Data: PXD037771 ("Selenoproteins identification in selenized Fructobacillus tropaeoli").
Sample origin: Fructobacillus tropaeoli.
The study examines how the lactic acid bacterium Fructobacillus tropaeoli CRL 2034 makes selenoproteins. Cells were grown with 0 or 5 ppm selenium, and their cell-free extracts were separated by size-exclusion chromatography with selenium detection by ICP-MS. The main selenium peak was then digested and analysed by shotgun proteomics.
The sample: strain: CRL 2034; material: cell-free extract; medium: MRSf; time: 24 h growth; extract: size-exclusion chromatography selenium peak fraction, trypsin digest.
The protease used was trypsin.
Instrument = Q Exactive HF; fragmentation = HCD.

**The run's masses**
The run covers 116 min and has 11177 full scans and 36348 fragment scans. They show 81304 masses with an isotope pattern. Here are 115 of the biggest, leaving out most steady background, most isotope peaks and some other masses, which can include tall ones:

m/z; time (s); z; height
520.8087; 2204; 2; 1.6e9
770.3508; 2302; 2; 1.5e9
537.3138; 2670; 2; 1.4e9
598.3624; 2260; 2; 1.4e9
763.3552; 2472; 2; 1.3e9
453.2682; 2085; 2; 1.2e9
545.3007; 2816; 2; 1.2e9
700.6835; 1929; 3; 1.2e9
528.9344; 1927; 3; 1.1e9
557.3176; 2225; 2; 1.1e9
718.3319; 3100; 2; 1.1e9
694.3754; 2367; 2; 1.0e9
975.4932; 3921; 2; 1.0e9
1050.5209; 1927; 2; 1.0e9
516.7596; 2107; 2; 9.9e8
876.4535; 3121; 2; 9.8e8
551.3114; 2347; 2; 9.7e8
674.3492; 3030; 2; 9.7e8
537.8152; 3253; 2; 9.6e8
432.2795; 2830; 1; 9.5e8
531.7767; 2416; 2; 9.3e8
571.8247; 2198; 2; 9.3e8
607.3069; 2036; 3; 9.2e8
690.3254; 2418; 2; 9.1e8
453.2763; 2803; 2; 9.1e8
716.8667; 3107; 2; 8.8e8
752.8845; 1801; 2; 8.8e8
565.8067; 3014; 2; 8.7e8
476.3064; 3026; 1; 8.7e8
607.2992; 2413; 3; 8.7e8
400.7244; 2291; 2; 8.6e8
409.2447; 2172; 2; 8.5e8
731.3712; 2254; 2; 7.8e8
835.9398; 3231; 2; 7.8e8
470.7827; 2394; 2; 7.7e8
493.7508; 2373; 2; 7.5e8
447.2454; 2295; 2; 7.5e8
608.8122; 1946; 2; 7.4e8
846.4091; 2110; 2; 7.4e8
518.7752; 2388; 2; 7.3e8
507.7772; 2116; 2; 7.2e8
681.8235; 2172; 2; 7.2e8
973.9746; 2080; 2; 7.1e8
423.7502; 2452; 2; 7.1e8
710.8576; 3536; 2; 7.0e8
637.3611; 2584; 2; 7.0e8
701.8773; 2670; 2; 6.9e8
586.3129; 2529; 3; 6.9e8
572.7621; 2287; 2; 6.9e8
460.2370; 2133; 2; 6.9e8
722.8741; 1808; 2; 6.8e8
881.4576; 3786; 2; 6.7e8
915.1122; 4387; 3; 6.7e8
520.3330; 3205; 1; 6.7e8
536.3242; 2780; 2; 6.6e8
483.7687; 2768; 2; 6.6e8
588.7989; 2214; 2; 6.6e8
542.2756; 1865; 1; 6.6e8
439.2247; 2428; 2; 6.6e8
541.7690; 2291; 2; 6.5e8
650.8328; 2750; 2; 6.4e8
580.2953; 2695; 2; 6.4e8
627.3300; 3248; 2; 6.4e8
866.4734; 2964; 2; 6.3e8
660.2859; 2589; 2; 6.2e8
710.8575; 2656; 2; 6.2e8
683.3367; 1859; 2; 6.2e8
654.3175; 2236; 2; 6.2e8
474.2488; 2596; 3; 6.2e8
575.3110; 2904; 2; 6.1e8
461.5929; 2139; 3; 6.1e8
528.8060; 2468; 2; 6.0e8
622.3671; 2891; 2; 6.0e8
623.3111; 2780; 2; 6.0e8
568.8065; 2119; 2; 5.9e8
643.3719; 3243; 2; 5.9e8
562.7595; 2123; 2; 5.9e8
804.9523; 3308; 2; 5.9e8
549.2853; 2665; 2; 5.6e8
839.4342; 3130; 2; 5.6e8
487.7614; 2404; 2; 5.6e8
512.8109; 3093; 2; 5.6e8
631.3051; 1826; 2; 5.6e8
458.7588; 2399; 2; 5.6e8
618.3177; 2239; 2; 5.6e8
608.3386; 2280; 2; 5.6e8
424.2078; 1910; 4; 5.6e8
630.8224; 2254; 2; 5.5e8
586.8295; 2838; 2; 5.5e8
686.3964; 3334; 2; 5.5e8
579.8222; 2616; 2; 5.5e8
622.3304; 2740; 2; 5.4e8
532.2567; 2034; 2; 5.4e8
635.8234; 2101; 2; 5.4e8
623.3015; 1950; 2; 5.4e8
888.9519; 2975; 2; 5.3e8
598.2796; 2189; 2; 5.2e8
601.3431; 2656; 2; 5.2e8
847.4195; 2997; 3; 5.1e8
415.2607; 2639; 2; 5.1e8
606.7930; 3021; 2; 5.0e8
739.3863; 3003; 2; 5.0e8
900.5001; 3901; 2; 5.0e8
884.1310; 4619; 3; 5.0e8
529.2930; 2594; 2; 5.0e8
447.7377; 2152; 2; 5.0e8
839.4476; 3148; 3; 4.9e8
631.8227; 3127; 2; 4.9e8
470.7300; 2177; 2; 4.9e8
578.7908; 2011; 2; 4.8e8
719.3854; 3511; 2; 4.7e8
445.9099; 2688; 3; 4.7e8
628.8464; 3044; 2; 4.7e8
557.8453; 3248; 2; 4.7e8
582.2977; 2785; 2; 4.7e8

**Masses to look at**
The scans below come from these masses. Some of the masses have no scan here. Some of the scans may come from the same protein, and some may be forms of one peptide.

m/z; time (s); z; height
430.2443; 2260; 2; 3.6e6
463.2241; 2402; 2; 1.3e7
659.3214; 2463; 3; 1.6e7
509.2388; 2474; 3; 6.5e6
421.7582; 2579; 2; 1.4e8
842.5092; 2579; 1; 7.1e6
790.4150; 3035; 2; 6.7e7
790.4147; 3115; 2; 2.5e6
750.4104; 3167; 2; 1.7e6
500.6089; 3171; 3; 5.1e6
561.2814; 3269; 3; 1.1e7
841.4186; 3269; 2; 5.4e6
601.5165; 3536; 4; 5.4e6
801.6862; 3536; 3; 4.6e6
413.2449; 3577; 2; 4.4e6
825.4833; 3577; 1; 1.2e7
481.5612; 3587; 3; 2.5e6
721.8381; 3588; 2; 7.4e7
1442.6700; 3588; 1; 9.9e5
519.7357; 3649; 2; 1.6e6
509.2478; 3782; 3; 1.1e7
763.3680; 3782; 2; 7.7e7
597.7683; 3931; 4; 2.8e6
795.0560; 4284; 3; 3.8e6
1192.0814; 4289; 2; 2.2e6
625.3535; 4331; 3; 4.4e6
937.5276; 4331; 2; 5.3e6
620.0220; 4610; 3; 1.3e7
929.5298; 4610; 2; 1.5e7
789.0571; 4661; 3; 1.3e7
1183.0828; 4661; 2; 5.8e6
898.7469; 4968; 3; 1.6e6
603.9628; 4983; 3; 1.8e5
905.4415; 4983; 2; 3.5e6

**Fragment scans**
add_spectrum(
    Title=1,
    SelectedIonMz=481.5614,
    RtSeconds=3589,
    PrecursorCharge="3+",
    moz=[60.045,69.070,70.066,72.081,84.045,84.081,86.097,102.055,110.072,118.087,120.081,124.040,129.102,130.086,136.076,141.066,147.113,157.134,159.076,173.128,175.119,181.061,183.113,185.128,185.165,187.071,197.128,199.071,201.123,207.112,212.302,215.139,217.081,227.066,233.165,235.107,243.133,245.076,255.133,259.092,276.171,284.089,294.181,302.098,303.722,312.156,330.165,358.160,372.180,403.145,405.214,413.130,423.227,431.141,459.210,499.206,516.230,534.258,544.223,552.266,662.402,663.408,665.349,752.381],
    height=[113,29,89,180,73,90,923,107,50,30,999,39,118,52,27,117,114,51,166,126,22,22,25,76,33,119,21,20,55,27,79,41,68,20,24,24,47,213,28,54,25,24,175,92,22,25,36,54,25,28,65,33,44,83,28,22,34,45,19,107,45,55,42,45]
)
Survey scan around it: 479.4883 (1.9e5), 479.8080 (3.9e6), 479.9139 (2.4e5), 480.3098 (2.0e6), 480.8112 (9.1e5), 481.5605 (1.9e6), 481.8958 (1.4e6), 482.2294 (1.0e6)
Best hit: GEDEIFSLEEFK
Chance of being right: 0.99
Identified fragments:
- immonium S, 60.045
- immonium E-18, 84.045
- immonium K-17, 84.081
- immonium L/I, 86.097
- immonium E, 102.055
- immonium F, 120.081
- y1-18, 129.102
- y1-17, 130.086
- y1, 147.113
- a2, 159.076
- internal SL-28, 173.128
- internal SL-18, 183.113
- b2, 187.071
- internal SL, 201.123
- internal FS-28, 207.112
- internal EI-28, 215.139
- internal ED-28, 217.081
- internal ED-18, 227.066
- internal FS, 235.107
- internal EI, 243.133
- internal ED, 245.076
- internal EE, 259.092
- y2-18, 276.171
- b3-18, 284.089
- y2, 294.181
- b3, 302.098
- internal SLE-18, 312.156
- internal SLE, 330.165
- internal DEI, 358.160
- a4, 403.145
- y3-18, 405.214
- b4-18, 413.130
- y3, 423.227
- b4, 431.141
- internal SLEE, 459.210
- a5, 516.230
- y4-18, 534.258
- b5, 544.223
- y4, 552.266
- y5, 665.349
- y6, 752.381

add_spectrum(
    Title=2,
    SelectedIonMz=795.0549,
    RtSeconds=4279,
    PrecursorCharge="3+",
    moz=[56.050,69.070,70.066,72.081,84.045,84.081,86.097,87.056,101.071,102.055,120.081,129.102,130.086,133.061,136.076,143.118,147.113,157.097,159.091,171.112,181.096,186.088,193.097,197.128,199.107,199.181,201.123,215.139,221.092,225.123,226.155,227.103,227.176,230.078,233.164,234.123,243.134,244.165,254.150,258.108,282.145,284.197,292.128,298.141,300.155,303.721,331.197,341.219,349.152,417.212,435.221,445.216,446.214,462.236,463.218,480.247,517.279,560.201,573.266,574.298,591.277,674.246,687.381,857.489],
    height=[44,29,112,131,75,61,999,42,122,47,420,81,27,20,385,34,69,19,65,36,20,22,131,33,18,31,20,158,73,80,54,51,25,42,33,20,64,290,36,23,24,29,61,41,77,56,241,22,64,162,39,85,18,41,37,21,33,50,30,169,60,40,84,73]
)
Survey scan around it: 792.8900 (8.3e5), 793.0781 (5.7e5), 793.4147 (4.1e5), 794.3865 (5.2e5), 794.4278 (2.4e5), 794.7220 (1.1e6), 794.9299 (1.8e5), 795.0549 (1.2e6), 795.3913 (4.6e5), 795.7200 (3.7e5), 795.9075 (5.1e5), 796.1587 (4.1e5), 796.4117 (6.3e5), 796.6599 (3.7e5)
Best hit: ELGYQPEAM(+15.99)DNFIGLLGWSPK with an M+2 precursor
Chance of being right: 0.95
Alternative assignments: ELGYQPEAM(+15.99)DN(+0.98)FIGLLGWSPK with an M+1 precursor, probability 0.05
The 1 Da shift has two readings: isotope or deamidation.
Identified fragments (first sequence):
- immonium P, 70.066
- immonium E-18, 84.045
- immonium K-17, 84.081
- immonium L/I, 86.097
- immonium N, 87.056
- immonium Q, 101.071
- a1, 102.055
- immonium F, 120.081
- y1-18, 129.102
- y1-17, 130.086
- immonium Y, 136.076
- internal LG-28, 143.118
- y1, 147.113
- y3-18^2, 157.097
- immonium W, 159.091
- internal LG, 171.112
- internal GY-28, 193.097
- internal PE-28, 199.107
- internal LL-28, 199.181
- a2, 215.139
- internal GY, 221.092
- b2-18, 225.123
- y2-18, 226.155
- internal PE, 227.103
- internal LL, 227.176
- internal DN, 230.078
- b2, 243.134
- y2, 244.165
- b3-18, 282.145
- internal IGL, 284.197
- internal YQ, 292.128
- internal PEA, 298.141
- b3, 300.155
- y3, 331.197
- internal GLLG, 341.219
- internal GYQ, 349.152
- a4, 435.221
- internal LGYQ, 462.236
- b4, 463.218
- y4, 517.279
- internal PEAM(+15.99)D, 560.201
- b5-18, 573.266
- y5, 574.298
- b5, 591.277
- internal PEAM(+15.99)DN, 674.246
- y6, 687.381
- y8, 857.489

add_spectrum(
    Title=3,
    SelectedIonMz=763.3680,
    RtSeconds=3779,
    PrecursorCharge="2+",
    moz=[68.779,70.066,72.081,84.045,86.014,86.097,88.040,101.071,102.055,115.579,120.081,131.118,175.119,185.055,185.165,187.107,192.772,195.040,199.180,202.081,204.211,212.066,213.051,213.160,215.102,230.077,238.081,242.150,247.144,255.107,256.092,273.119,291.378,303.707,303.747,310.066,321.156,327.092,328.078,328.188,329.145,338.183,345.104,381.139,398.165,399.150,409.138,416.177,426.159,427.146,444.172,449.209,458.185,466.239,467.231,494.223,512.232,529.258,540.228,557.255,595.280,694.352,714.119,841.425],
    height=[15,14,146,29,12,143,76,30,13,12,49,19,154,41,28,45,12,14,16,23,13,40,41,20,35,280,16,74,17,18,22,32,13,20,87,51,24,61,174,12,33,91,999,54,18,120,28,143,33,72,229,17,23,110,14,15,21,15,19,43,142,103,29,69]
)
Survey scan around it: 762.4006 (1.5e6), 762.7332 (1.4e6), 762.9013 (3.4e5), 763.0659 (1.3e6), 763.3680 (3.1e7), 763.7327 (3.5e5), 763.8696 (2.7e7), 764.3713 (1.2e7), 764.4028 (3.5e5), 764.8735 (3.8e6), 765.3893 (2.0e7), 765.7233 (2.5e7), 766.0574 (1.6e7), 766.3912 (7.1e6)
Best hit: DNDVLQFVEQYR
Chance of being right: 0.99
Identified fragments:
- immonium V, 72.081
- immonium E-18, 84.045
- immonium L/I, 86.097
- a1, 88.040
- immonium Q, 101.071
- immonium E, 102.055
- immonium F, 120.081
- y1, 175.119
- internal VL-28, 185.165
- internal DV-28, 187.107
- a2, 202.081
- b2-18, 212.066
- b2-17, 213.051
- internal VL, 213.160
- internal DV, 215.102
- b2, 230.077
- internal LQ, 242.150
- internal FV, 247.144
- y2-17, 321.156
- b3-18, 327.092
- b3-17, 328.078
- internal DVL, 328.188
- internal NDV, 329.145
- y2, 338.183
- b3, 345.104
- a4, 416.177
- b4-18, 426.159
- b4-17, 427.146
- b4, 444.172
- y3-17, 449.209
- y3, 466.239
- a5, 529.258
- b5-17, 540.228
- b5, 557.255
- y4, 595.280
- y5, 694.352
- y6, 841.425

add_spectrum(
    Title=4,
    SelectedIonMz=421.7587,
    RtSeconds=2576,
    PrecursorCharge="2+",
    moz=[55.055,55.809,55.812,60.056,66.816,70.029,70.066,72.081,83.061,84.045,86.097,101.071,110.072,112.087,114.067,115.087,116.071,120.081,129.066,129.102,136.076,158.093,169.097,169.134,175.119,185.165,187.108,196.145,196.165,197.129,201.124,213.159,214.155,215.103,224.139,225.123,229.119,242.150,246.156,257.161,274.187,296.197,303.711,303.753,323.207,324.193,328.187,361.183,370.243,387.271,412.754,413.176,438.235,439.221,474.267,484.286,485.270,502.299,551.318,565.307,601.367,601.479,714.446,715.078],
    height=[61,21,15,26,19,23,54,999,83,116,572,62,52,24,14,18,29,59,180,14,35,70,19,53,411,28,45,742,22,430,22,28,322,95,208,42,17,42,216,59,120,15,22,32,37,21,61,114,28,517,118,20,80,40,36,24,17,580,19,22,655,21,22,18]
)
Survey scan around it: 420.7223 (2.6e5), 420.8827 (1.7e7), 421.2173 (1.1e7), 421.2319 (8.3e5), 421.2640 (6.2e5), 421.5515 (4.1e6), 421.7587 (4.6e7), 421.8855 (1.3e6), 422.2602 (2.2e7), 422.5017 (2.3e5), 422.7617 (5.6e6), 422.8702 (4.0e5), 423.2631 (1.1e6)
Best hit: QIVDLVR
Chance of being right: 0.99
Identified fragments:
- immonium V, 72.081
- immonium Q-17, 84.045
- immonium L/I, 86.097
- a1, 101.071
- immonium R-17, 112.087
- y1-17, 158.093
- y1, 175.119
- internal IV-28, 185.165
- internal VD-28, 187.108
- internal DL-28, 201.124
- internal IV, 213.159
- a2, 214.155
- internal VD, 215.103
- b2-18, 224.139
- b2-17, 225.123
- internal DL, 229.119
- b2, 242.150
- y2-17, 257.161
- y2, 274.187
- b3-18, 323.207
- b3-17, 324.193
- internal IVD, 328.187
- y3-17, 370.243
- y3, 387.271
- p-18^2, 412.754
- b4-18, 438.235
- b4-17, 439.221
- y4-18, 484.286
- y4-17, 485.270
- y4, 502.299
- b5-18, 551.318
- y5, 601.367
- y6, 714.446

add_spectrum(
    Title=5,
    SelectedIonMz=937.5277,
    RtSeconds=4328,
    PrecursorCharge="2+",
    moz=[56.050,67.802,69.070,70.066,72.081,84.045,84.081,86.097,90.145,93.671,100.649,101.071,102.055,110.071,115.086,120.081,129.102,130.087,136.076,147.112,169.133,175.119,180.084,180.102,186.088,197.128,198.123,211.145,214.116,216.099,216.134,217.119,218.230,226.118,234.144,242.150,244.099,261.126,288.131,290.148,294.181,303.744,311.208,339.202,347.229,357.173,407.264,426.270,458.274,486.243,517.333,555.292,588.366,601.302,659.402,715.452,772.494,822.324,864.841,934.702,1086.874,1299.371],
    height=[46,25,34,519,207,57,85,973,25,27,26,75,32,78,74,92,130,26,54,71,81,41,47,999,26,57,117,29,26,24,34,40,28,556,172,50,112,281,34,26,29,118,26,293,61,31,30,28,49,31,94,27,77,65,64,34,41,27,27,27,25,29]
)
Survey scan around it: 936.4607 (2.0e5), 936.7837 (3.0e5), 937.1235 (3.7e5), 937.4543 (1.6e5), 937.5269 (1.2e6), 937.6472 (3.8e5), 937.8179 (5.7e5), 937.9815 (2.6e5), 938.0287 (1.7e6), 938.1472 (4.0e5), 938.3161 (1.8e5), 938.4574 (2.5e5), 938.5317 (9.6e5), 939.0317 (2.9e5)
Best hit: IM(+15.99)PQLFDQIIAAGLISK
Chance of being right: 0.99
Identified fragments:
- immonium P, 70.066
- immonium Q-17, 84.045
- immonium K-17, 84.081
- immonium L/I, 86.097
- immonium Q, 101.071
- immonium F, 120.081
- y1-18, 129.102
- y1-17, 130.087
- y1, 147.112
- b2-64, 197.128
- y2-18, 216.134
- y2-17, 217.119
- y2, 234.144
- internal AGL, 242.150
- b2, 261.126
- b3-64, 294.181
- internal PQL, 339.202
- y3, 347.229
- internal DQI, 357.173
- internal QIIA, 426.270
- b4, 486.243
- y5, 517.333
- y6, 588.366
- y7, 659.402
- y8, 772.494

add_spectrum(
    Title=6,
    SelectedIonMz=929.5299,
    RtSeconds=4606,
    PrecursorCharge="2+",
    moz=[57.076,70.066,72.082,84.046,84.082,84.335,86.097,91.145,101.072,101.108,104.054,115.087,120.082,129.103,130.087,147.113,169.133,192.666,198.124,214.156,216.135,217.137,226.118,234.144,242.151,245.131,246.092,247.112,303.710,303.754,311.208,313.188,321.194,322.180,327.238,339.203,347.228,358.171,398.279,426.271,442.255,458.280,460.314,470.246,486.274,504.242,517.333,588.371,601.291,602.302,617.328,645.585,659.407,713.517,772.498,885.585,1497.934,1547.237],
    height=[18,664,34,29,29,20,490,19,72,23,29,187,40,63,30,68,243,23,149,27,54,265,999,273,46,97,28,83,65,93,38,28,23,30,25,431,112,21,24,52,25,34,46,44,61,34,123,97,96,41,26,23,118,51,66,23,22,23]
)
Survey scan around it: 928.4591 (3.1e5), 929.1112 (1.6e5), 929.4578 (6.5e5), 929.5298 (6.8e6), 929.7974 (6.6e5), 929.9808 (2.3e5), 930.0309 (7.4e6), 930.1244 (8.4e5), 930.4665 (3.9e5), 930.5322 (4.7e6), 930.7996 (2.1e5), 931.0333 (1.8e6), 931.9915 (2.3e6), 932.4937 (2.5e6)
Against scan 5, this peptide measures about 16.00 Da lighter. Recurring here: that scan's y1, y2, y3, y5, y6, y7 and y8. Shifted by that mass: that scan's b2 to 245.131, b4 to 470.246.
Best hit: IMPQLFDQIIAAGLISK
Chance of being right: 0.99
Identified fragments:
- immonium P, 70.066
- immonium K-17, 84.082
- immonium L/I, 86.097
- immonium Q, 101.072
- immonium K, 101.108
- immonium M, 104.054
- immonium F, 120.082
- y1-18, 129.103
- y1-17, 130.087
- y1, 147.113
- internal PQ-28, 198.124
- internal QL-28, 214.156
- y2-18, 216.135
- a2, 217.137
- internal PQ, 226.118
- y2, 234.144
- internal QL, 242.151
- b2, 245.131
- internal IAAG, 313.188
- internal PQL, 339.203
- y3, 347.228
- internal QIIA, 426.271
- y4, 460.314
- b4, 470.246
- internal PQLF, 486.274
- internal QLFD, 504.242
- y5, 517.333
- y6, 588.371
- y7, 659.407
- y8, 772.498
- y9, 885.585

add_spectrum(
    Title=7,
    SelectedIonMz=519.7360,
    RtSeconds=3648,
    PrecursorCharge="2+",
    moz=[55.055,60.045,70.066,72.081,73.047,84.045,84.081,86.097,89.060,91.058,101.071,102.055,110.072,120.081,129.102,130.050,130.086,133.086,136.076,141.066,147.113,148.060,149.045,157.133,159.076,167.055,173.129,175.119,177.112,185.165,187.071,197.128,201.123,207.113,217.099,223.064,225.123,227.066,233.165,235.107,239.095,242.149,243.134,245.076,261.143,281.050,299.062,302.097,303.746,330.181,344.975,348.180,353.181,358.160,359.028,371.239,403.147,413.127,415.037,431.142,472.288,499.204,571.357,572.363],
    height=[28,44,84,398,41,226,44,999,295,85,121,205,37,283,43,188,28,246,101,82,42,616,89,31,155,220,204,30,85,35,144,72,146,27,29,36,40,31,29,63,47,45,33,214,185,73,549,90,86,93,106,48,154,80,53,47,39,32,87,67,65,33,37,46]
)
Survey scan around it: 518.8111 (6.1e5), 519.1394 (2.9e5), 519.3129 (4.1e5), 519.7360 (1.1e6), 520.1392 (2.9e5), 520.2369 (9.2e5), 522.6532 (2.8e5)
Against scan 1, the neutral mass is about 404.20 Da lighter. Recurring here: scan 1's b2, b3 and b4. Shifted by that mass: scan 1's y4 to 148.060 (y1 here), y5 to 261.143 (y2 here), y6 to 348.180 (y3 here).
Best hit: GEDEIFSLE
Chance of being right: 0.99
Identified fragments:
- immonium S, 60.045
- immonium E-18, 84.045
- immonium L/I, 86.097
- immonium E, 102.055
- immonium F, 120.081
- y1-18, 130.050
- y1, 148.060
- a2, 159.076
- b2, 187.071
- y2-18, 243.134
- y2, 261.143
- b3, 302.097
- y3, 348.180
- internal DEI, 358.160
- a4, 403.147
- b4-18, 413.127
- b4, 431.142

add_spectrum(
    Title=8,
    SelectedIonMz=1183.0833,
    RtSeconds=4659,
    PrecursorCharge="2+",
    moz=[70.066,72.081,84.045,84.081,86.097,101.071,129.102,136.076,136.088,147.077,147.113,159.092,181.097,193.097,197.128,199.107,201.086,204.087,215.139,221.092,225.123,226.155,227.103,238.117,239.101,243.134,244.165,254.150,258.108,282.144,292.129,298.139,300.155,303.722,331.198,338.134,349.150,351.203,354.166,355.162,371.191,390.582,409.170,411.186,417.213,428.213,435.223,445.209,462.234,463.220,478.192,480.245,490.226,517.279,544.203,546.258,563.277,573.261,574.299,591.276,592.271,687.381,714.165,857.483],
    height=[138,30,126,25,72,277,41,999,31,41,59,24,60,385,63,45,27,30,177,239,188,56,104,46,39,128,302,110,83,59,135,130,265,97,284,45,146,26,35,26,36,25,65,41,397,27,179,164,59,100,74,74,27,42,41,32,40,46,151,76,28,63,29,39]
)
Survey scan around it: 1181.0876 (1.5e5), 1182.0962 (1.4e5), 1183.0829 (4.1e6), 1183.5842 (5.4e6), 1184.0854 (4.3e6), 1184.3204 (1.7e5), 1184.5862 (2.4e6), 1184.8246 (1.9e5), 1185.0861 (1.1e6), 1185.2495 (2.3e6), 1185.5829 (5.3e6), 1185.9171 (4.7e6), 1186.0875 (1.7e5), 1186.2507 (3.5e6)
Best hit: ELGYQPEAMDNFIGLLGWSPK
Chance of being right: 0.99
Identified fragments:
- immonium P, 70.066
- immonium E-18, 84.045
- immonium K-17, 84.081
- immonium L/I, 86.097
- immonium Q, 101.071
- y1-18, 129.102
- immonium Y, 136.076
- y1, 147.113
- immonium W, 159.092
- internal GY-28, 193.097
- internal PE-28, 199.107
- internal EA, 201.086
- a2, 215.139
- internal GY, 221.092
- b2-18, 225.123
- y2-18, 226.155
- internal PE, 227.103
- b2, 243.134
- y2, 244.165
- b3-18, 282.144
- internal YQ, 292.129
- internal PEA, 298.139
- b3, 300.155
- y3, 331.198
- internal GYQ, 349.150
- internal QPE, 355.162
- a4, 435.223
- b4-18, 445.209
- internal LGYQ, 462.234
- b4, 463.220
- internal DNFI, 490.226
- y4, 517.279
- internal PEAMD, 544.203
- b5-18, 573.261
- y5, 574.299
- b5, 591.276
- y6, 687.381
- y8, 857.483

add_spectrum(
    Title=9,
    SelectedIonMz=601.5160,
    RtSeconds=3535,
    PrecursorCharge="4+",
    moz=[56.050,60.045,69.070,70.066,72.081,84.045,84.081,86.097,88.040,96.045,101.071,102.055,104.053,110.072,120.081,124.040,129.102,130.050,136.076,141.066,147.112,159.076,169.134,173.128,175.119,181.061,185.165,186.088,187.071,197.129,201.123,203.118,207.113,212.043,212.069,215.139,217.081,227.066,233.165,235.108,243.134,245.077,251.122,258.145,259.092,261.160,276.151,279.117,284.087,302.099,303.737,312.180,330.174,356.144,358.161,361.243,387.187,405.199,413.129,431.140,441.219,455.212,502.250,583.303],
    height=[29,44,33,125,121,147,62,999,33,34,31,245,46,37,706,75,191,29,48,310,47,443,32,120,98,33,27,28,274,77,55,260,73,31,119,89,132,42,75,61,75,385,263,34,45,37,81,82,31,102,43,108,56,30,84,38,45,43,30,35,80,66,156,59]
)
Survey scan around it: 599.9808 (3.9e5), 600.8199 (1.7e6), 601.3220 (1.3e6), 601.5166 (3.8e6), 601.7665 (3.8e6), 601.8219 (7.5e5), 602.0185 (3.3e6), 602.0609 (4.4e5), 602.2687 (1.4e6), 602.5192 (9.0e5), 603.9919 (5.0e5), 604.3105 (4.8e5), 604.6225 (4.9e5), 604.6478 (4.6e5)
Against scan 1, the neutral mass is about 960.37 Da heavier. The peaks in common include scan 1's b2, b3 and b4.
Best hit: GEDEIFSLEEFKEM(+15.99)FDEHR
Chance of being right: 0.90
Identified fragments:
- immonium S, 60.045
- immonium E-18, 84.045
- immonium K-17, 84.081
- immonium L/I, 86.097
- immonium D, 88.040
- immonium E, 102.055
- immonium M, 104.053
- immonium H, 110.072
- immonium F, 120.081
- a2, 159.076
- internal SL-28, 173.128
- y1, 175.119
- y4^3, 186.088
- b2, 187.071
- internal SL, 201.123
- internal EI-28, 215.139
- internal ED-28, 217.081
- internal ED-18, 227.066
- internal IF-28, 233.165
- y5^3, 235.108
- internal EI, 243.134
- internal ED, 245.077
- internal KE, 258.145
- internal EE, 259.092
- internal IF, 261.160
- b3-18, 284.087
- b3, 302.099
- y2, 312.180
- internal DEI, 358.161
- b4-18, 413.129
- b4, 431.140
- y3, 441.219

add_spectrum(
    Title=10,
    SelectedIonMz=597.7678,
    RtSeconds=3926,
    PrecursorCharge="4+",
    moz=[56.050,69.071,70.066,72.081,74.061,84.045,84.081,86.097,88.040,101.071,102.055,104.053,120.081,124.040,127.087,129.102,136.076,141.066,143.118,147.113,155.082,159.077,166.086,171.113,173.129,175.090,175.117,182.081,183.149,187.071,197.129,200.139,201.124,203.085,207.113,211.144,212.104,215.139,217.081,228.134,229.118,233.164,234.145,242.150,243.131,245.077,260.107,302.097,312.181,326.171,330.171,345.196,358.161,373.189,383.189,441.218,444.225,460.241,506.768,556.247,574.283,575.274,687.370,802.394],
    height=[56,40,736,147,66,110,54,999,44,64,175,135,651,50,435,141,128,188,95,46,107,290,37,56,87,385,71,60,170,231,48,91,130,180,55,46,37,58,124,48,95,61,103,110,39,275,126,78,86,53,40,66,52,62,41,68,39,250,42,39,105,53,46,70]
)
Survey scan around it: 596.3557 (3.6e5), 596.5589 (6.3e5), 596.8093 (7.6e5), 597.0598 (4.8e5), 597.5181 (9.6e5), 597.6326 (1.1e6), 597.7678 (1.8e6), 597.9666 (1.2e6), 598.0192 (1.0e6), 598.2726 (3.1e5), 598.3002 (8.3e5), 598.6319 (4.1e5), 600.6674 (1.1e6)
Best hit: GEDEIFSLEEFKEMFDEHR with an M+1 precursor
Chance of being right: 0.30
Identified fragments:
- immonium E-18, 84.045
- immonium K-17, 84.081
- immonium L/I, 86.097
- immonium D, 88.040
- immonium E, 102.055
- immonium M, 104.053
- immonium F, 120.081
- a2, 159.077
- y1, 175.117
- b2, 187.071
- b3, 302.097
- y2, 312.181
- internal DEI, 358.161
- y3, 441.218
- y4, 556.247

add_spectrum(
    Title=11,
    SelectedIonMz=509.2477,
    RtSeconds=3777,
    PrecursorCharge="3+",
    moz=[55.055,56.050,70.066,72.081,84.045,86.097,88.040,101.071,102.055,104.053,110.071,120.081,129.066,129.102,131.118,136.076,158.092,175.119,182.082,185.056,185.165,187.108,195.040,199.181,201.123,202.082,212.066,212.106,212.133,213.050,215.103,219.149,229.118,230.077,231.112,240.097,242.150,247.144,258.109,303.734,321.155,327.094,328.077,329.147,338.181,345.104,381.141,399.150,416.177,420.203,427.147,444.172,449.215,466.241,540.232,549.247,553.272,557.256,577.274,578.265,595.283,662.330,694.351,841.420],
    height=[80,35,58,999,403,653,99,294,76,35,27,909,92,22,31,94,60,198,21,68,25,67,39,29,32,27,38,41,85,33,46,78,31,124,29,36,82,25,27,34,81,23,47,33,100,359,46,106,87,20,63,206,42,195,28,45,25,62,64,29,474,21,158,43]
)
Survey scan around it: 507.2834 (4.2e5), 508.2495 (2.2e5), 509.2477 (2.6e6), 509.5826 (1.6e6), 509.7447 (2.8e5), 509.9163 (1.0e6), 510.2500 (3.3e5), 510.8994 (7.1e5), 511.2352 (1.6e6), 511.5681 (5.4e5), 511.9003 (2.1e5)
The same neutral mass as scan 3, at another charge and at about the same time. The peaks in common include that scan's b4, b5, y1, y2, y3, y4, y5 and y6.
Best hit: DNDVLQFVEQYR
Chance of being right: 0.99
Identified fragments:
- immonium V, 72.081
- immonium E-18, 84.045
- immonium L/I, 86.097
- a1, 88.040
- immonium Q, 101.071
- immonium E, 102.055
- immonium F, 120.081
- immonium Y, 136.076
- y1-17, 158.092
- y1, 175.119
- internal DV-28, 187.108
- internal VE-28, 201.123
- a2, 202.082
- b2-18, 212.066
- b2-17, 213.050
- internal DV, 215.103
- internal FV-28, 219.149
- internal VE, 229.118
- b2, 230.077
- internal EQ-18, 240.097
- internal LQ, 242.150
- internal FV, 247.144
- internal EQ, 258.109
- y2-17, 321.155
- b3-18, 327.094
- b3-17, 328.077
- internal NDV, 329.147
- y2, 338.181
- b3, 345.104
- a4, 416.177
- b4-17, 427.147
- b4, 444.172
- y3-17, 449.215
- y3, 466.241
- b5-17, 540.232
- b5, 557.256
- y4-18, 577.274
- y4, 595.283
- y5, 694.351
- y6, 841.420

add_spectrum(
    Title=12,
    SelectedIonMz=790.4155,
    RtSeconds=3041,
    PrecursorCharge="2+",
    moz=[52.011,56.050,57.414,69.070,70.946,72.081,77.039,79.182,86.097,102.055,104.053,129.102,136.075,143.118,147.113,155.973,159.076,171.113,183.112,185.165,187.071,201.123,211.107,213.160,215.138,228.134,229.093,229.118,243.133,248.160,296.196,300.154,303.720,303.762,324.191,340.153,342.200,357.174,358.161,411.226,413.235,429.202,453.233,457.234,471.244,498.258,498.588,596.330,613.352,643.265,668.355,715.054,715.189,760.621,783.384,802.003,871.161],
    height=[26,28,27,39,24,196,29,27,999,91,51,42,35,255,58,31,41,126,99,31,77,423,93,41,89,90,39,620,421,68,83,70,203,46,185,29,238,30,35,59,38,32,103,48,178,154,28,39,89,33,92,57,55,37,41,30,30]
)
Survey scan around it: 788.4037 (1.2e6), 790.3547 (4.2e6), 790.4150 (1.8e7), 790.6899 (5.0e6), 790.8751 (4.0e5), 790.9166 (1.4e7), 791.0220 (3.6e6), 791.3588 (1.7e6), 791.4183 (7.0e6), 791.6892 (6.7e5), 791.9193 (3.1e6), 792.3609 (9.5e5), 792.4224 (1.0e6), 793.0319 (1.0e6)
Best hit: EVIEVAGVDGISYTK
Chance of being right: 0.99
Identified fragments:
- immonium V, 72.081
- immonium L/I, 86.097
- a1, 102.055
- y1-18, 129.102
- immonium Y, 136.075
- internal VA-28, 143.118
- y1, 147.113
- internal VA, 171.113
- internal VI-28, 185.165
- a2, 201.123
- b2-18, 211.107
- internal VI, 213.160
- internal IE-28, 215.138
- internal VAG, 228.134
- b2, 229.118
- internal IE, 243.133
- y2, 248.160
- internal EVA, 300.154
- b3-18, 324.191
- b3, 342.200
- internal EVAG, 357.174
- y3, 411.226
- internal IEVA, 413.235
- b4-18, 453.233
- b4, 471.244
- y4, 498.258
- y6, 668.355
- y7, 783.384

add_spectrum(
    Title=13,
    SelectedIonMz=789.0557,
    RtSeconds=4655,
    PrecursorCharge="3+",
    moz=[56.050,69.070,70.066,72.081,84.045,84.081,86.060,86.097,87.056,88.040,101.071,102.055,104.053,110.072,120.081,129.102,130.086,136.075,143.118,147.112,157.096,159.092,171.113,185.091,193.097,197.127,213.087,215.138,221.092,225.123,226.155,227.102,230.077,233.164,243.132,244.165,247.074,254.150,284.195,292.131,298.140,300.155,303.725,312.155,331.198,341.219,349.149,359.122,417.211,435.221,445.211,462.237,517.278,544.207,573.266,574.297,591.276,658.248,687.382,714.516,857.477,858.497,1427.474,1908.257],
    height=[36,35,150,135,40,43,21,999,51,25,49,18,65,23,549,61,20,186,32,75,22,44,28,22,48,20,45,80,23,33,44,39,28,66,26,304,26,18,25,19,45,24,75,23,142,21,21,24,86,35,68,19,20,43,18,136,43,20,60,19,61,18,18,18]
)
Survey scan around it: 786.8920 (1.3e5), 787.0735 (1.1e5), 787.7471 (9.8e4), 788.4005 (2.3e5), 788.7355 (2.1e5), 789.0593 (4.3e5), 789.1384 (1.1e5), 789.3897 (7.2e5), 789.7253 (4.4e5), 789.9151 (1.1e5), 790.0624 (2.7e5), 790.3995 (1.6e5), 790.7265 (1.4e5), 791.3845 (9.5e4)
Same neutral mass as scan 8, in a different charge state and at about the same time. The peaks in common include scan 8's b3, b5, y1, y2, y3, y4, y5 and y6.
Best hit: ELGYQPEAMDNFIGLLGWSPK
Chance of being right: 0.99
Identified fragments:
- immonium P, 70.066
- immonium E-18, 84.045
- immonium K-17, 84.081
- immonium L/I, 86.097
- immonium N, 87.056
- immonium D, 88.040
- immonium Q, 101.071
- a1, 102.055
- immonium M, 104.053
- immonium F, 120.081
- y1-18, 129.102
- y1-17, 130.086
- immonium Y, 136.075
- internal LG-28, 143.118
- y1, 147.112
- y3-18^2, 157.096
- immonium W, 159.092
- internal LG, 171.113
- internal SP, 185.091
- internal GY-28, 193.097
- a2, 215.138
- internal GY, 221.092
- b2-18, 225.123
- y2-18, 226.155
- internal PE, 227.102
- internal DN, 230.077
- b2, 243.132
- y2, 244.165
- internal MD, 247.074
- internal IGL, 284.195
- internal YQ, 292.131
- internal PEA, 298.140
- b3, 300.155
- y3, 331.198
- internal GLLG, 341.219
- internal GYQ, 349.149
- b4-18, 445.211
- internal LGYQ, 462.237
- y4, 517.278
- internal PEAMD, 544.207
- b5-18, 573.266
- y5, 574.297
- b5, 591.276
- internal PEAMDN, 658.248
- y6, 687.382

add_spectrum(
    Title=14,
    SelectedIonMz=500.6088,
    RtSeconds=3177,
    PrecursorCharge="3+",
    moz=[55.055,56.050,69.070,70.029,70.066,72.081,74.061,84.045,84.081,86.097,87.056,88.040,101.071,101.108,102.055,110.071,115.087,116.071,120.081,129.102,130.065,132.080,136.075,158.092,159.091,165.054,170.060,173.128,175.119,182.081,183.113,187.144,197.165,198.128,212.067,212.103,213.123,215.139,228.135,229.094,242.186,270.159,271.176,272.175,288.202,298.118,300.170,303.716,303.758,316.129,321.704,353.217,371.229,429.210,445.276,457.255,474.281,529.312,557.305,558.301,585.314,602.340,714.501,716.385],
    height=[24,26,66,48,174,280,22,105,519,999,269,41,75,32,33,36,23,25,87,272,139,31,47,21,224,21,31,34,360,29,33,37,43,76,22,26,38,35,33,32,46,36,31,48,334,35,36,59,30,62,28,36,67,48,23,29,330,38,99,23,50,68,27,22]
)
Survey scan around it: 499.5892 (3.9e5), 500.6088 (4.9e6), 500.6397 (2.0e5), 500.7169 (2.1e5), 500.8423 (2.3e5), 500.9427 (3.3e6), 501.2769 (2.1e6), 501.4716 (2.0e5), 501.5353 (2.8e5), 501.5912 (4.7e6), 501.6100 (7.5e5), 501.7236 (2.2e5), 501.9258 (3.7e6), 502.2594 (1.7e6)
Best hit: KLEWINNQWIR
Chance of being right: 0.99
Identified fragments:
- immonium E-18, 84.045
- immonium K-17, 84.081
- immonium L/I, 86.097
- immonium N, 87.056
- immonium Q, 101.071
- a1, 101.108
- immonium E, 102.055
- y1-17, 158.092
- immonium W, 159.091
- y1, 175.119
- internal IN, 228.135
- internal NN, 229.094
- b2, 242.186
- y2-17, 271.176
- internal WI-28, 272.175
- y2, 288.202
- internal EW-18, 298.118
- internal WI, 300.170
- internal EW, 316.129
- b3-18, 353.217
- b3, 371.229
- internal LEW, 429.210
- y3-17, 457.255
- y3, 474.281
- a4, 529.312
- b4, 557.305
- y4-17, 585.314
- y4, 602.340
- y5, 716.385

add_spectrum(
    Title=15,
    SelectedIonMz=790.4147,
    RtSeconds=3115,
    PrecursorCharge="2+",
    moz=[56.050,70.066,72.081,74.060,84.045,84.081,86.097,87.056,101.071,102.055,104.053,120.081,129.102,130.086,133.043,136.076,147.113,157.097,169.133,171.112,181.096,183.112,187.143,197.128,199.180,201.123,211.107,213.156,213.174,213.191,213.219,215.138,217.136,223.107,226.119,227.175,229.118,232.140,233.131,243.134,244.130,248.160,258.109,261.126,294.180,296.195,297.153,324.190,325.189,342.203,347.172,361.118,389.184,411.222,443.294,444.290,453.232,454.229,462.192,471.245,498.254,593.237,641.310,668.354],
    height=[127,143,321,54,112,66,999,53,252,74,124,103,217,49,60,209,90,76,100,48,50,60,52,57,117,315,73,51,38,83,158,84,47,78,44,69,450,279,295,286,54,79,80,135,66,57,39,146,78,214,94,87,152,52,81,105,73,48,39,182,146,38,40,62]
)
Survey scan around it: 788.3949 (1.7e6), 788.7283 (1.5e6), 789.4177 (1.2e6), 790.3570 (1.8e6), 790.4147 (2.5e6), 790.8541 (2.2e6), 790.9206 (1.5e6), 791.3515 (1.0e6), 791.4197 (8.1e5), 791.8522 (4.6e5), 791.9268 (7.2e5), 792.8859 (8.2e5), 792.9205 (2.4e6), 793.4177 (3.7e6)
The same precursor as scan 12. Shared peaks include scan 12's b2, b3, b4, y1, y2, y3, y4 and y6.
Best hit: EVIEVAGVDGISYTK
Chance of being right: 0.99
Identified fragments:
- immonium V, 72.081
- immonium T, 74.060
- immonium E-18, 84.045
- immonium K-17, 84.081
- immonium L/I, 86.097
- a1, 102.055
- y1-18, 129.102
- y1-17, 130.086
- immonium Y, 136.076
- y1, 147.113
- internal GV, 157.097
- internal VA, 171.112
- a2, 201.123
- b2-18, 211.107
- internal IE-28, 215.138
- b2, 229.118
- internal IE, 243.134
- y2, 248.160
- b3-18, 324.190
- b3, 342.203
- y3, 411.222
- b4-18, 453.232
- b4, 471.245
- y4, 498.254
- y6, 668.354

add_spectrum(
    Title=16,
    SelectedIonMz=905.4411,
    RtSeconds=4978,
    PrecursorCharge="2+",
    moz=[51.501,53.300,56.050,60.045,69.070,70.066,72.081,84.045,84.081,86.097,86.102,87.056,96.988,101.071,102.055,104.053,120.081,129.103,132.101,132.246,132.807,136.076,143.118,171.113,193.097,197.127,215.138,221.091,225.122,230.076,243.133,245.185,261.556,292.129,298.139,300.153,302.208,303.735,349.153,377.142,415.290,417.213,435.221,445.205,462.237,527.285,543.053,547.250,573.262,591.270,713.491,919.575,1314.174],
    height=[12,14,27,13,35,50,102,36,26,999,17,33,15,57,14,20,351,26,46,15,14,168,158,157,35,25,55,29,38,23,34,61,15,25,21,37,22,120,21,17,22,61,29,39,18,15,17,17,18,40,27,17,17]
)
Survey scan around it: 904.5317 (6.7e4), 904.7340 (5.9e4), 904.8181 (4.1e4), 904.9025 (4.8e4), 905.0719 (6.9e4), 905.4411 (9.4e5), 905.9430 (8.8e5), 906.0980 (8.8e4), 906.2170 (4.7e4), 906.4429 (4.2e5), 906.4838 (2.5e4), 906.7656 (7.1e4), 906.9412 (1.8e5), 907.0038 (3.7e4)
Compared with scan 13, the neutral mass is about 555.28 Da lighter. Shared peaks include scan 13's b2, b3 and b5. Moved by the same mass: that scan's y6 to 132.101 (y1 here).
Best hit: ELGYQPEAMDNFIGLL
Chance of being right: 0.90
Identified fragments:
- immonium P, 70.066
- immonium E-18, 84.045
- immonium L/I, 86.097
- immonium N, 87.056
- immonium Q, 101.071
- a1, 102.055
- immonium M, 104.053
- immonium F, 120.081
- y1, 132.101
- immonium Y, 136.076
- internal LG-28, 143.118
- internal LG, 171.113
- internal GY-28, 193.097
- a2, 215.138
- internal GY, 221.091
- b2-18, 225.122
- internal DN, 230.076
- b2, 243.133
- y2, 245.185
- internal YQ, 292.129
- internal PEA, 298.139
- b3, 300.153
- y3, 302.208
- internal DNF, 377.142
- y4, 415.290
- b4-18, 445.205
- internal LGYQ, 462.237
- b5-18, 573.262
- b5, 591.270

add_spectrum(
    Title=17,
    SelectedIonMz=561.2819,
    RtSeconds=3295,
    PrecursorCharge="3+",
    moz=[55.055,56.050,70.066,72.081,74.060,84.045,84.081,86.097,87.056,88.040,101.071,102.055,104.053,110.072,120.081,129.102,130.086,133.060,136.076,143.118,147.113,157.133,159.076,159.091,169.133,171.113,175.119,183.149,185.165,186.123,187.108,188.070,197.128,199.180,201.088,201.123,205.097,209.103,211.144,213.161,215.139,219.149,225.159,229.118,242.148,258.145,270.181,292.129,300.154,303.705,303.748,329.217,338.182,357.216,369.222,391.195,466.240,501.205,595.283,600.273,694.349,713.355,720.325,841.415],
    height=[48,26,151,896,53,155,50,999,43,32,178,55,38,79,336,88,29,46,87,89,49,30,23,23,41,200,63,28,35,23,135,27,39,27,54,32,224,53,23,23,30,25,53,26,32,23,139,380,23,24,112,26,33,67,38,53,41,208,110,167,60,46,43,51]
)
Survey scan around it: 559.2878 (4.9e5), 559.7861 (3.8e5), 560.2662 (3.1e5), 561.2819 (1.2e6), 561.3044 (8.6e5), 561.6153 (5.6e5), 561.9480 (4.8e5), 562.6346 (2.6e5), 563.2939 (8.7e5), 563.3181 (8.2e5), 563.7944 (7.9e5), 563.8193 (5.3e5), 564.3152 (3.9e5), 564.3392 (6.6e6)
Compared with scan 3, this peptide measures about 156.10 Da heavier. Recurring here: that scan's y1, y2, y3, y4 and y5. Moved by the same mass: scan 3's b3 to 501.205 (b4 here), b4 to 600.273 (b5 here), b5 to 713.355 (b6 here).
Best hit: RDNDVLQFVEQYR
Chance of being right: 0.99
Identified fragments:
- immonium V, 72.081
- immonium E-18, 84.045
- immonium L/I, 86.097
- immonium N, 87.056
- immonium D, 88.040
- immonium Q, 101.071
- immonium E, 102.055
- immonium F, 120.081
- immonium Y, 136.076
- y1, 175.119
- internal VL-28, 185.165
- internal VE-28, 201.123
- internal VL, 213.161
- internal VE, 229.118
- internal LQ, 242.148
- b5-17^2, 292.129
- y2, 338.182
- y3, 466.240
- b4, 501.205
- y4, 595.283
- b5, 600.273
- y5, 694.349
- b6, 713.355
- b7, 841.415

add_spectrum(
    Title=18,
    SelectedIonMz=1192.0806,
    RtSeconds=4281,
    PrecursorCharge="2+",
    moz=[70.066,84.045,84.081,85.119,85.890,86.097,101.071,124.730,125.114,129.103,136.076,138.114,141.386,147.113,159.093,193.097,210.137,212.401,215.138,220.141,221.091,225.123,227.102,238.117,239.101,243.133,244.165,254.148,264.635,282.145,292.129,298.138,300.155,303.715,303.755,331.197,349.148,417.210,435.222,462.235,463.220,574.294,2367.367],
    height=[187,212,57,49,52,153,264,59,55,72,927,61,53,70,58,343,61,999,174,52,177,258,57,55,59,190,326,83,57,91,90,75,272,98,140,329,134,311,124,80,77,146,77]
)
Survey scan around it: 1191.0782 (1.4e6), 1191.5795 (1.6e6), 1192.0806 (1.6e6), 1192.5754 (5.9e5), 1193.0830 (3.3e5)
Best hit: ELGYQPEAM(+15.99)DNFIGLLGWSPK with an M+2 precursor
Chance of being right: 0.90
Identified fragments:
- immonium P, 70.066
- immonium E-18, 84.045
- immonium K-17, 84.081
- immonium L/I, 86.097
- immonium Q, 101.071
- y1-18, 129.103
- immonium Y, 136.076
- y1, 147.113
- immonium W, 159.093
- internal GY-28, 193.097
- a2, 215.138
- internal GY, 221.091
- b2-18, 225.123
- internal PE, 227.102
- b2, 243.133
- y2, 244.165
- b3-18, 282.145
- internal YQ, 292.129
- internal PEA, 298.138
- b3, 300.155
- y3, 331.197
- internal GYQ, 349.148
- a4, 435.222
- internal LGYQ, 462.235
- b4, 463.220
- y5, 574.294

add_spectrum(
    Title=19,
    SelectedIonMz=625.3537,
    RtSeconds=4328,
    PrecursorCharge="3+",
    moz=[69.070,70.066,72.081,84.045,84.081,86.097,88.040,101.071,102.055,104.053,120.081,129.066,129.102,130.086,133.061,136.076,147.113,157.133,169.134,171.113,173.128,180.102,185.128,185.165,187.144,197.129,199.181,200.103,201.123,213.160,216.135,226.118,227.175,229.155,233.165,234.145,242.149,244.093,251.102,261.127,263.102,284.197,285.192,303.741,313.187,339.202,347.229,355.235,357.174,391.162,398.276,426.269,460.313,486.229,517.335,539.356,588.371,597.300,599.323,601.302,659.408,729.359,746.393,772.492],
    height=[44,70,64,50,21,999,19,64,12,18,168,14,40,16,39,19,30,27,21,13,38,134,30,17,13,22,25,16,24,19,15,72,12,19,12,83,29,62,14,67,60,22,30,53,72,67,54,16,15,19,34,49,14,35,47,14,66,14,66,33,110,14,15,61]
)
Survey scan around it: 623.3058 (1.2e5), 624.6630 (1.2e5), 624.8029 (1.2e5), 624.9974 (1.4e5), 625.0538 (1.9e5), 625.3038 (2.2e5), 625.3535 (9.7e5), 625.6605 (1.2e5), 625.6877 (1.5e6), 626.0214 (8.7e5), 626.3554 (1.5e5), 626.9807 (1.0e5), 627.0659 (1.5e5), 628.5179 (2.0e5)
The same neutral mass as scan 5, in a different charge state and at about the same time. Shared peaks include that scan's b2, y1, y2, y3, y5, y6, y7 and y8.
Best hit: IM(+15.99)PQLFDQIIAAGLISK
Chance of being right: 0.99
Identified fragments:
- immonium P, 70.066
- immonium Q-17, 84.045
- immonium K-17, 84.081
- immonium L/I, 86.097
- immonium D, 88.040
- immonium Q, 101.071
- immonium M, 104.053
- immonium F, 120.081
- internal AG, 129.066
- y1-18, 129.102
- y1-17, 130.086
- y1, 147.113
- internal IA-28, 157.133
- internal GL, 171.113
- internal IS-28, 173.128
- internal IA, 185.128
- b2-64, 197.129
- internal II-28, 199.181
- internal AAG, 200.103
- internal IS, 201.123
- y2-18, 216.135
- internal PQ, 226.118
- internal II, 227.175
- y2, 234.145
- internal QL, 242.149
- internal DQ, 244.093
- b2, 261.127
- internal FD, 263.102
- internal GLI, 284.197
- internal IAAG, 313.187
- internal PQL, 339.202
- y3, 347.229
- internal QII, 355.235
- internal DQI, 357.174
- internal FDQ, 391.162
- internal QIIA, 426.269
- y4, 460.313
- y5, 517.335
- y6, 588.371
- b5, 599.323
- internal PQLFD, 601.302
- y7, 659.408
- b6-17, 729.359
- b6, 746.393
- y8, 772.492

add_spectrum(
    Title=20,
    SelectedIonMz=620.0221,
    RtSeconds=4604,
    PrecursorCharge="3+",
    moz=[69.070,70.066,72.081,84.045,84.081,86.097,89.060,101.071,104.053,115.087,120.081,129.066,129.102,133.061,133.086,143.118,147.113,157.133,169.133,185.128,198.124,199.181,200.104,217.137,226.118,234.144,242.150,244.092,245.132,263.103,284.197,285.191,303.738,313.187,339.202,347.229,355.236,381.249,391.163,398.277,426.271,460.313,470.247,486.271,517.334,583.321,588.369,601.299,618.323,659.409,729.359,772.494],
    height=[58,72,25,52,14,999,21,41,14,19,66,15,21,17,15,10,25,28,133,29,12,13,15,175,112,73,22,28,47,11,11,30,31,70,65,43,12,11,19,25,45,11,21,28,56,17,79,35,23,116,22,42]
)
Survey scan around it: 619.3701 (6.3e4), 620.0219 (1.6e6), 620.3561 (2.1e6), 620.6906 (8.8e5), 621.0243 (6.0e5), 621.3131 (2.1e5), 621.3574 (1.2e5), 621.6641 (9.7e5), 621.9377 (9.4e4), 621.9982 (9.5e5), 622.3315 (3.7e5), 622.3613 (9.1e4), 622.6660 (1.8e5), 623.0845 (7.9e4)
Same neutral mass as scan 6, at another charge and at about the same time. The peaks in common include scan 6's y1, y2, y3, y4, y5, y6, y7 and y8.
Best hit: IMPQLFDQIIAAGLISK
Chance of being right: 0.99
Identified fragments:
- immonium P, 70.066
- immonium Q-17, 84.045
- immonium K-17, 84.081
- immonium L/I, 86.097
- immonium Q, 101.071
- immonium M, 104.053
- immonium F, 120.081
- internal AG, 129.066
- y1-18, 129.102
- y1, 147.113
- internal IA-28, 157.133
- internal IA, 185.128
- internal PQ-28, 198.124
- internal AAG, 200.104
- a2, 217.137
- internal PQ, 226.118
- y2, 234.144
- internal QL, 242.150
- internal DQ, 244.092
- b2, 245.132
- internal FD, 263.103
- internal GLI, 284.197
- internal IAAG, 313.187
- internal PQL, 339.202
- y3, 347.229
- internal QII, 355.236
- internal FDQ, 391.163
- internal QIIA, 426.271
- y4, 460.313
- b4, 470.247
- internal PQLF, 486.271
- y5, 517.334
- b5, 583.321
- y6, 588.369
- internal PQLFD, 601.299
- y7, 659.409
- internal PQLFDQ, 729.359
- y8, 772.494

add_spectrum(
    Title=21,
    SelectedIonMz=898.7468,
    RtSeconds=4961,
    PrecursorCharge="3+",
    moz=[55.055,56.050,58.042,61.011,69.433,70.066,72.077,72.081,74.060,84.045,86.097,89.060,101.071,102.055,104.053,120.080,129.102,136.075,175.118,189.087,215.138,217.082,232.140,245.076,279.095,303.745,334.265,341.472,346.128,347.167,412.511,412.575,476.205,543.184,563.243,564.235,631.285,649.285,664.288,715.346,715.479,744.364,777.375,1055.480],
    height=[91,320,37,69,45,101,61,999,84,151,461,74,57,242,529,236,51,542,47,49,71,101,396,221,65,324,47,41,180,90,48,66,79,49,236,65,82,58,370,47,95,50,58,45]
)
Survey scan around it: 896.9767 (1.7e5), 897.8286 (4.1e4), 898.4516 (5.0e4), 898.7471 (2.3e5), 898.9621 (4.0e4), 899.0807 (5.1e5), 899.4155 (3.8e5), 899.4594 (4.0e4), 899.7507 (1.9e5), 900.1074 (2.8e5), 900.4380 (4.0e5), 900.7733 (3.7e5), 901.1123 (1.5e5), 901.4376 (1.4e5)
Best hit: EPFFQLGEVTDEM(+15.99)VDYLTSEDGR with an M+1 precursor
Chance of being right: 0.90
Identified fragments:
- immonium P, 70.066
- immonium V, 72.081
- immonium T, 74.060
- immonium E-18, 84.045
- immonium L/I, 86.097
- immonium Q, 101.071
- a1, 102.055
- immonium M, 104.053
- immonium F, 120.080
- immonium Y, 136.075
- y1, 175.118
- internal TS, 189.087
- internal LT, 215.138
- internal TD, 217.082
- y2, 232.140
- internal DE, 245.076
- internal DY, 279.095
- y3, 347.167
- y4, 476.205
- y5, 563.243
- b5-18, 631.285
- b5, 649.285
- y6, 664.288
- b6-18, 744.364
- y7, 777.375
- y9, 1055.480

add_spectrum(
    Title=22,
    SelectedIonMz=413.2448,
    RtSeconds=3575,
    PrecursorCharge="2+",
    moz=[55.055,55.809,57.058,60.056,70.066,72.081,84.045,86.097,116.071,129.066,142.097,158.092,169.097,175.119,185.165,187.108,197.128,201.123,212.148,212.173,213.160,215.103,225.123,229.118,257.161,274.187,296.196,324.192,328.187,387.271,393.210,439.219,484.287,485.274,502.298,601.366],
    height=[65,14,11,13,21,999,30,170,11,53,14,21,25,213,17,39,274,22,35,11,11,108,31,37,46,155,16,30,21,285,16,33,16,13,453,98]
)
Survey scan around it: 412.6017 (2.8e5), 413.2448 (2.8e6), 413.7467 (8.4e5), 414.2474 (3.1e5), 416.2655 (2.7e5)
Compared with scan 4, this peptide measures about 17.03 Da lighter. The peaks in common include scan 4's y1, y2, y3, y4 and y5. Shifted by that mass: that scan's b2 to 225.123.
Best hit: (-17.03)-QIVDLVR
Chance of being right: 0.99
Identified fragments:
- immonium V, 72.081
- a1, 84.045
- immonium L/I, 86.097
- y1-17, 158.092
- y1, 175.119
- internal IV-28, 185.165
- internal VD-28, 187.108
- a2, 197.128
- internal DL-28, 201.123
- internal IV, 213.160
- internal VD, 215.103
- b2, 225.123
- internal DL, 229.118
- y2-17, 257.161
- y2, 274.187
- a3, 296.196
- b3, 324.192
- internal IVD, 328.187
- y3, 387.271
- b4, 439.219
- y4-18, 484.287
- y4-17, 485.274
- y4, 502.298
- y5, 601.366

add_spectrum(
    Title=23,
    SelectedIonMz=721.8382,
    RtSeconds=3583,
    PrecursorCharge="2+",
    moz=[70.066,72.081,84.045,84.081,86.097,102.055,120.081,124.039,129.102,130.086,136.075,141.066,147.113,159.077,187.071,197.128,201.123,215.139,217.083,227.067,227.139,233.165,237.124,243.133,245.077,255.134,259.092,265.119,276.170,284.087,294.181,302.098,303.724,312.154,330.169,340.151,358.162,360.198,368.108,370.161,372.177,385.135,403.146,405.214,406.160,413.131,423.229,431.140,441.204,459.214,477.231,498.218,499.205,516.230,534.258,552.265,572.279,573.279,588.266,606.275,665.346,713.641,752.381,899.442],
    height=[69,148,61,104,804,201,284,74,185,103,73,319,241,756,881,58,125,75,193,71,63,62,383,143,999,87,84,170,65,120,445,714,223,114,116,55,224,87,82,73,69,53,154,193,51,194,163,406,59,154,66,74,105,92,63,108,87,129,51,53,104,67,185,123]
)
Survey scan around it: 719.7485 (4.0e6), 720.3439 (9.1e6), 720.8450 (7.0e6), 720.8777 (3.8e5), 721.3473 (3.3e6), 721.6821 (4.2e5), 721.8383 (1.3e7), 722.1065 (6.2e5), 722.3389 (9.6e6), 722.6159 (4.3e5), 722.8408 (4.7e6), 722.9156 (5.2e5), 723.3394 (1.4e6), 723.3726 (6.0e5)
Same neutral mass as scan 1, in a different charge state and at about the same time. The peaks in common include scan 1's b2, b3, b4, y1, y2, y4, y5 and y6.
Best hit: GEDEIFSLEEFK
Chance of being right: 0.99
Identified fragments:
- immonium E-18, 84.045
- immonium K-17, 84.081
- immonium L/I, 86.097
- immonium E, 102.055
- immonium F, 120.081
- y1-18, 129.102
- y1-17, 130.086
- y1, 147.113
- a2, 159.077
- b2, 187.071
- internal SL, 201.123
- internal EI-28, 215.139
- internal ED-28, 217.083
- internal ED-18, 227.067
- internal EI, 243.133
- internal ED, 245.077
- internal EE, 259.092
- y2-18, 276.170
- b3-18, 284.087
- y2, 294.181
- b3, 302.098
- internal DEI-18, 340.151
- internal DEI, 358.162
- internal LEE, 372.177
- a4, 403.146
- y3-18, 405.214
- internal EEF, 406.160
- b4-18, 413.131
- b4, 431.140
- internal EIFS, 477.231
- y4-18, 534.258
- y4, 552.265
- y5, 665.346
- y6, 752.381
- y7, 899.442

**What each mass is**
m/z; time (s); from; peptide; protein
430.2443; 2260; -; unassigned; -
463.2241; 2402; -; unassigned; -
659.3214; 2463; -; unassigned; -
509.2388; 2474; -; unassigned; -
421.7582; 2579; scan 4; QIVDLVR; gltX
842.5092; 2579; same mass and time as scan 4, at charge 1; QIVDLVR; gltX
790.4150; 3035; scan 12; EVIEVAGVDGISYTK; gltX
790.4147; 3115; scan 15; EVIEVAGVDGISYTK; gltX
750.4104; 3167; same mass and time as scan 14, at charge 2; KLEWINNQWIR; gltX
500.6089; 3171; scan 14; KLEWINNQWIR; gltX
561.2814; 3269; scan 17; RDNDVLQFVEQYR; gltX
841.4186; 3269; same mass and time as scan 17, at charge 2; RDNDVLQFVEQYR; gltX
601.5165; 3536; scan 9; GEDEIFSLEEFKEM(+15.99)FDEHR; gltX
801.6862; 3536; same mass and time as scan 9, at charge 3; GEDEIFSLEEFKEM(+15.99)FDEHR; gltX
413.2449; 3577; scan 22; (-17.03)-QIVDLVR; gltX
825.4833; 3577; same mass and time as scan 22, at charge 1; (-17.03)-QIVDLVR; gltX
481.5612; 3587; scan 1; GEDEIFSLEEFK; gltX
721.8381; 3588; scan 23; GEDEIFSLEEFK; gltX
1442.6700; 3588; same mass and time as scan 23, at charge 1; GEDEIFSLEEFK; gltX
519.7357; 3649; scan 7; GEDEIFSLE; gltX
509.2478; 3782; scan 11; DNDVLQFVEQYR; gltX
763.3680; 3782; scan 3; DNDVLQFVEQYR; gltX
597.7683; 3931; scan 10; GEDEIFSLEEFKEMFDEHR with an M+1 precursor (only a guess); gltX, if the peptide is right
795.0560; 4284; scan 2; ELGYQPEAM(+15.99)DNFIGLLGWSPK with an M+2 precursor; gltX
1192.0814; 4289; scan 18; ELGYQPEAM(+15.99)DNFIGLLGWSPK with an M+2 precursor; gltX
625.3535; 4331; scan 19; IM(+15.99)PQLFDQIIAAGLISK; gltX
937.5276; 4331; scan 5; IM(+15.99)PQLFDQIIAAGLISK; gltX
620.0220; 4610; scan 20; IMPQLFDQIIAAGLISK; gltX
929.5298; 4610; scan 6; IMPQLFDQIIAAGLISK; gltX
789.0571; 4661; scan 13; ELGYQPEAMDNFIGLLGWSPK; gltX
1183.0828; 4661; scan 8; ELGYQPEAMDNFIGLLGWSPK; gltX
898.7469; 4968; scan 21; EPFFQLGEVTDEM(+15.99)VDYLTSEDGR with an M+1 precursor; gltX
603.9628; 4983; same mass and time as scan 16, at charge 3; ELGYQPEAMDNFIGLL; gltX
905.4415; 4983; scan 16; ELGYQPEAMDNFIGLL; gltX

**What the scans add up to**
- Scans 1, 2, 3, 4, 5, 6, 7, 8, 9, 11, 12, 13, 14, 15, 16, 17, 18, 19, 20, 21, 22 and 23: 12 peptides of Glutamate--tRNA ligase (gltX, A0ABM9N0E0). These scans cover residues 264-316, 328-338, 344-360 and 372-416 of its 498 residues. Scan 10 may belong here too.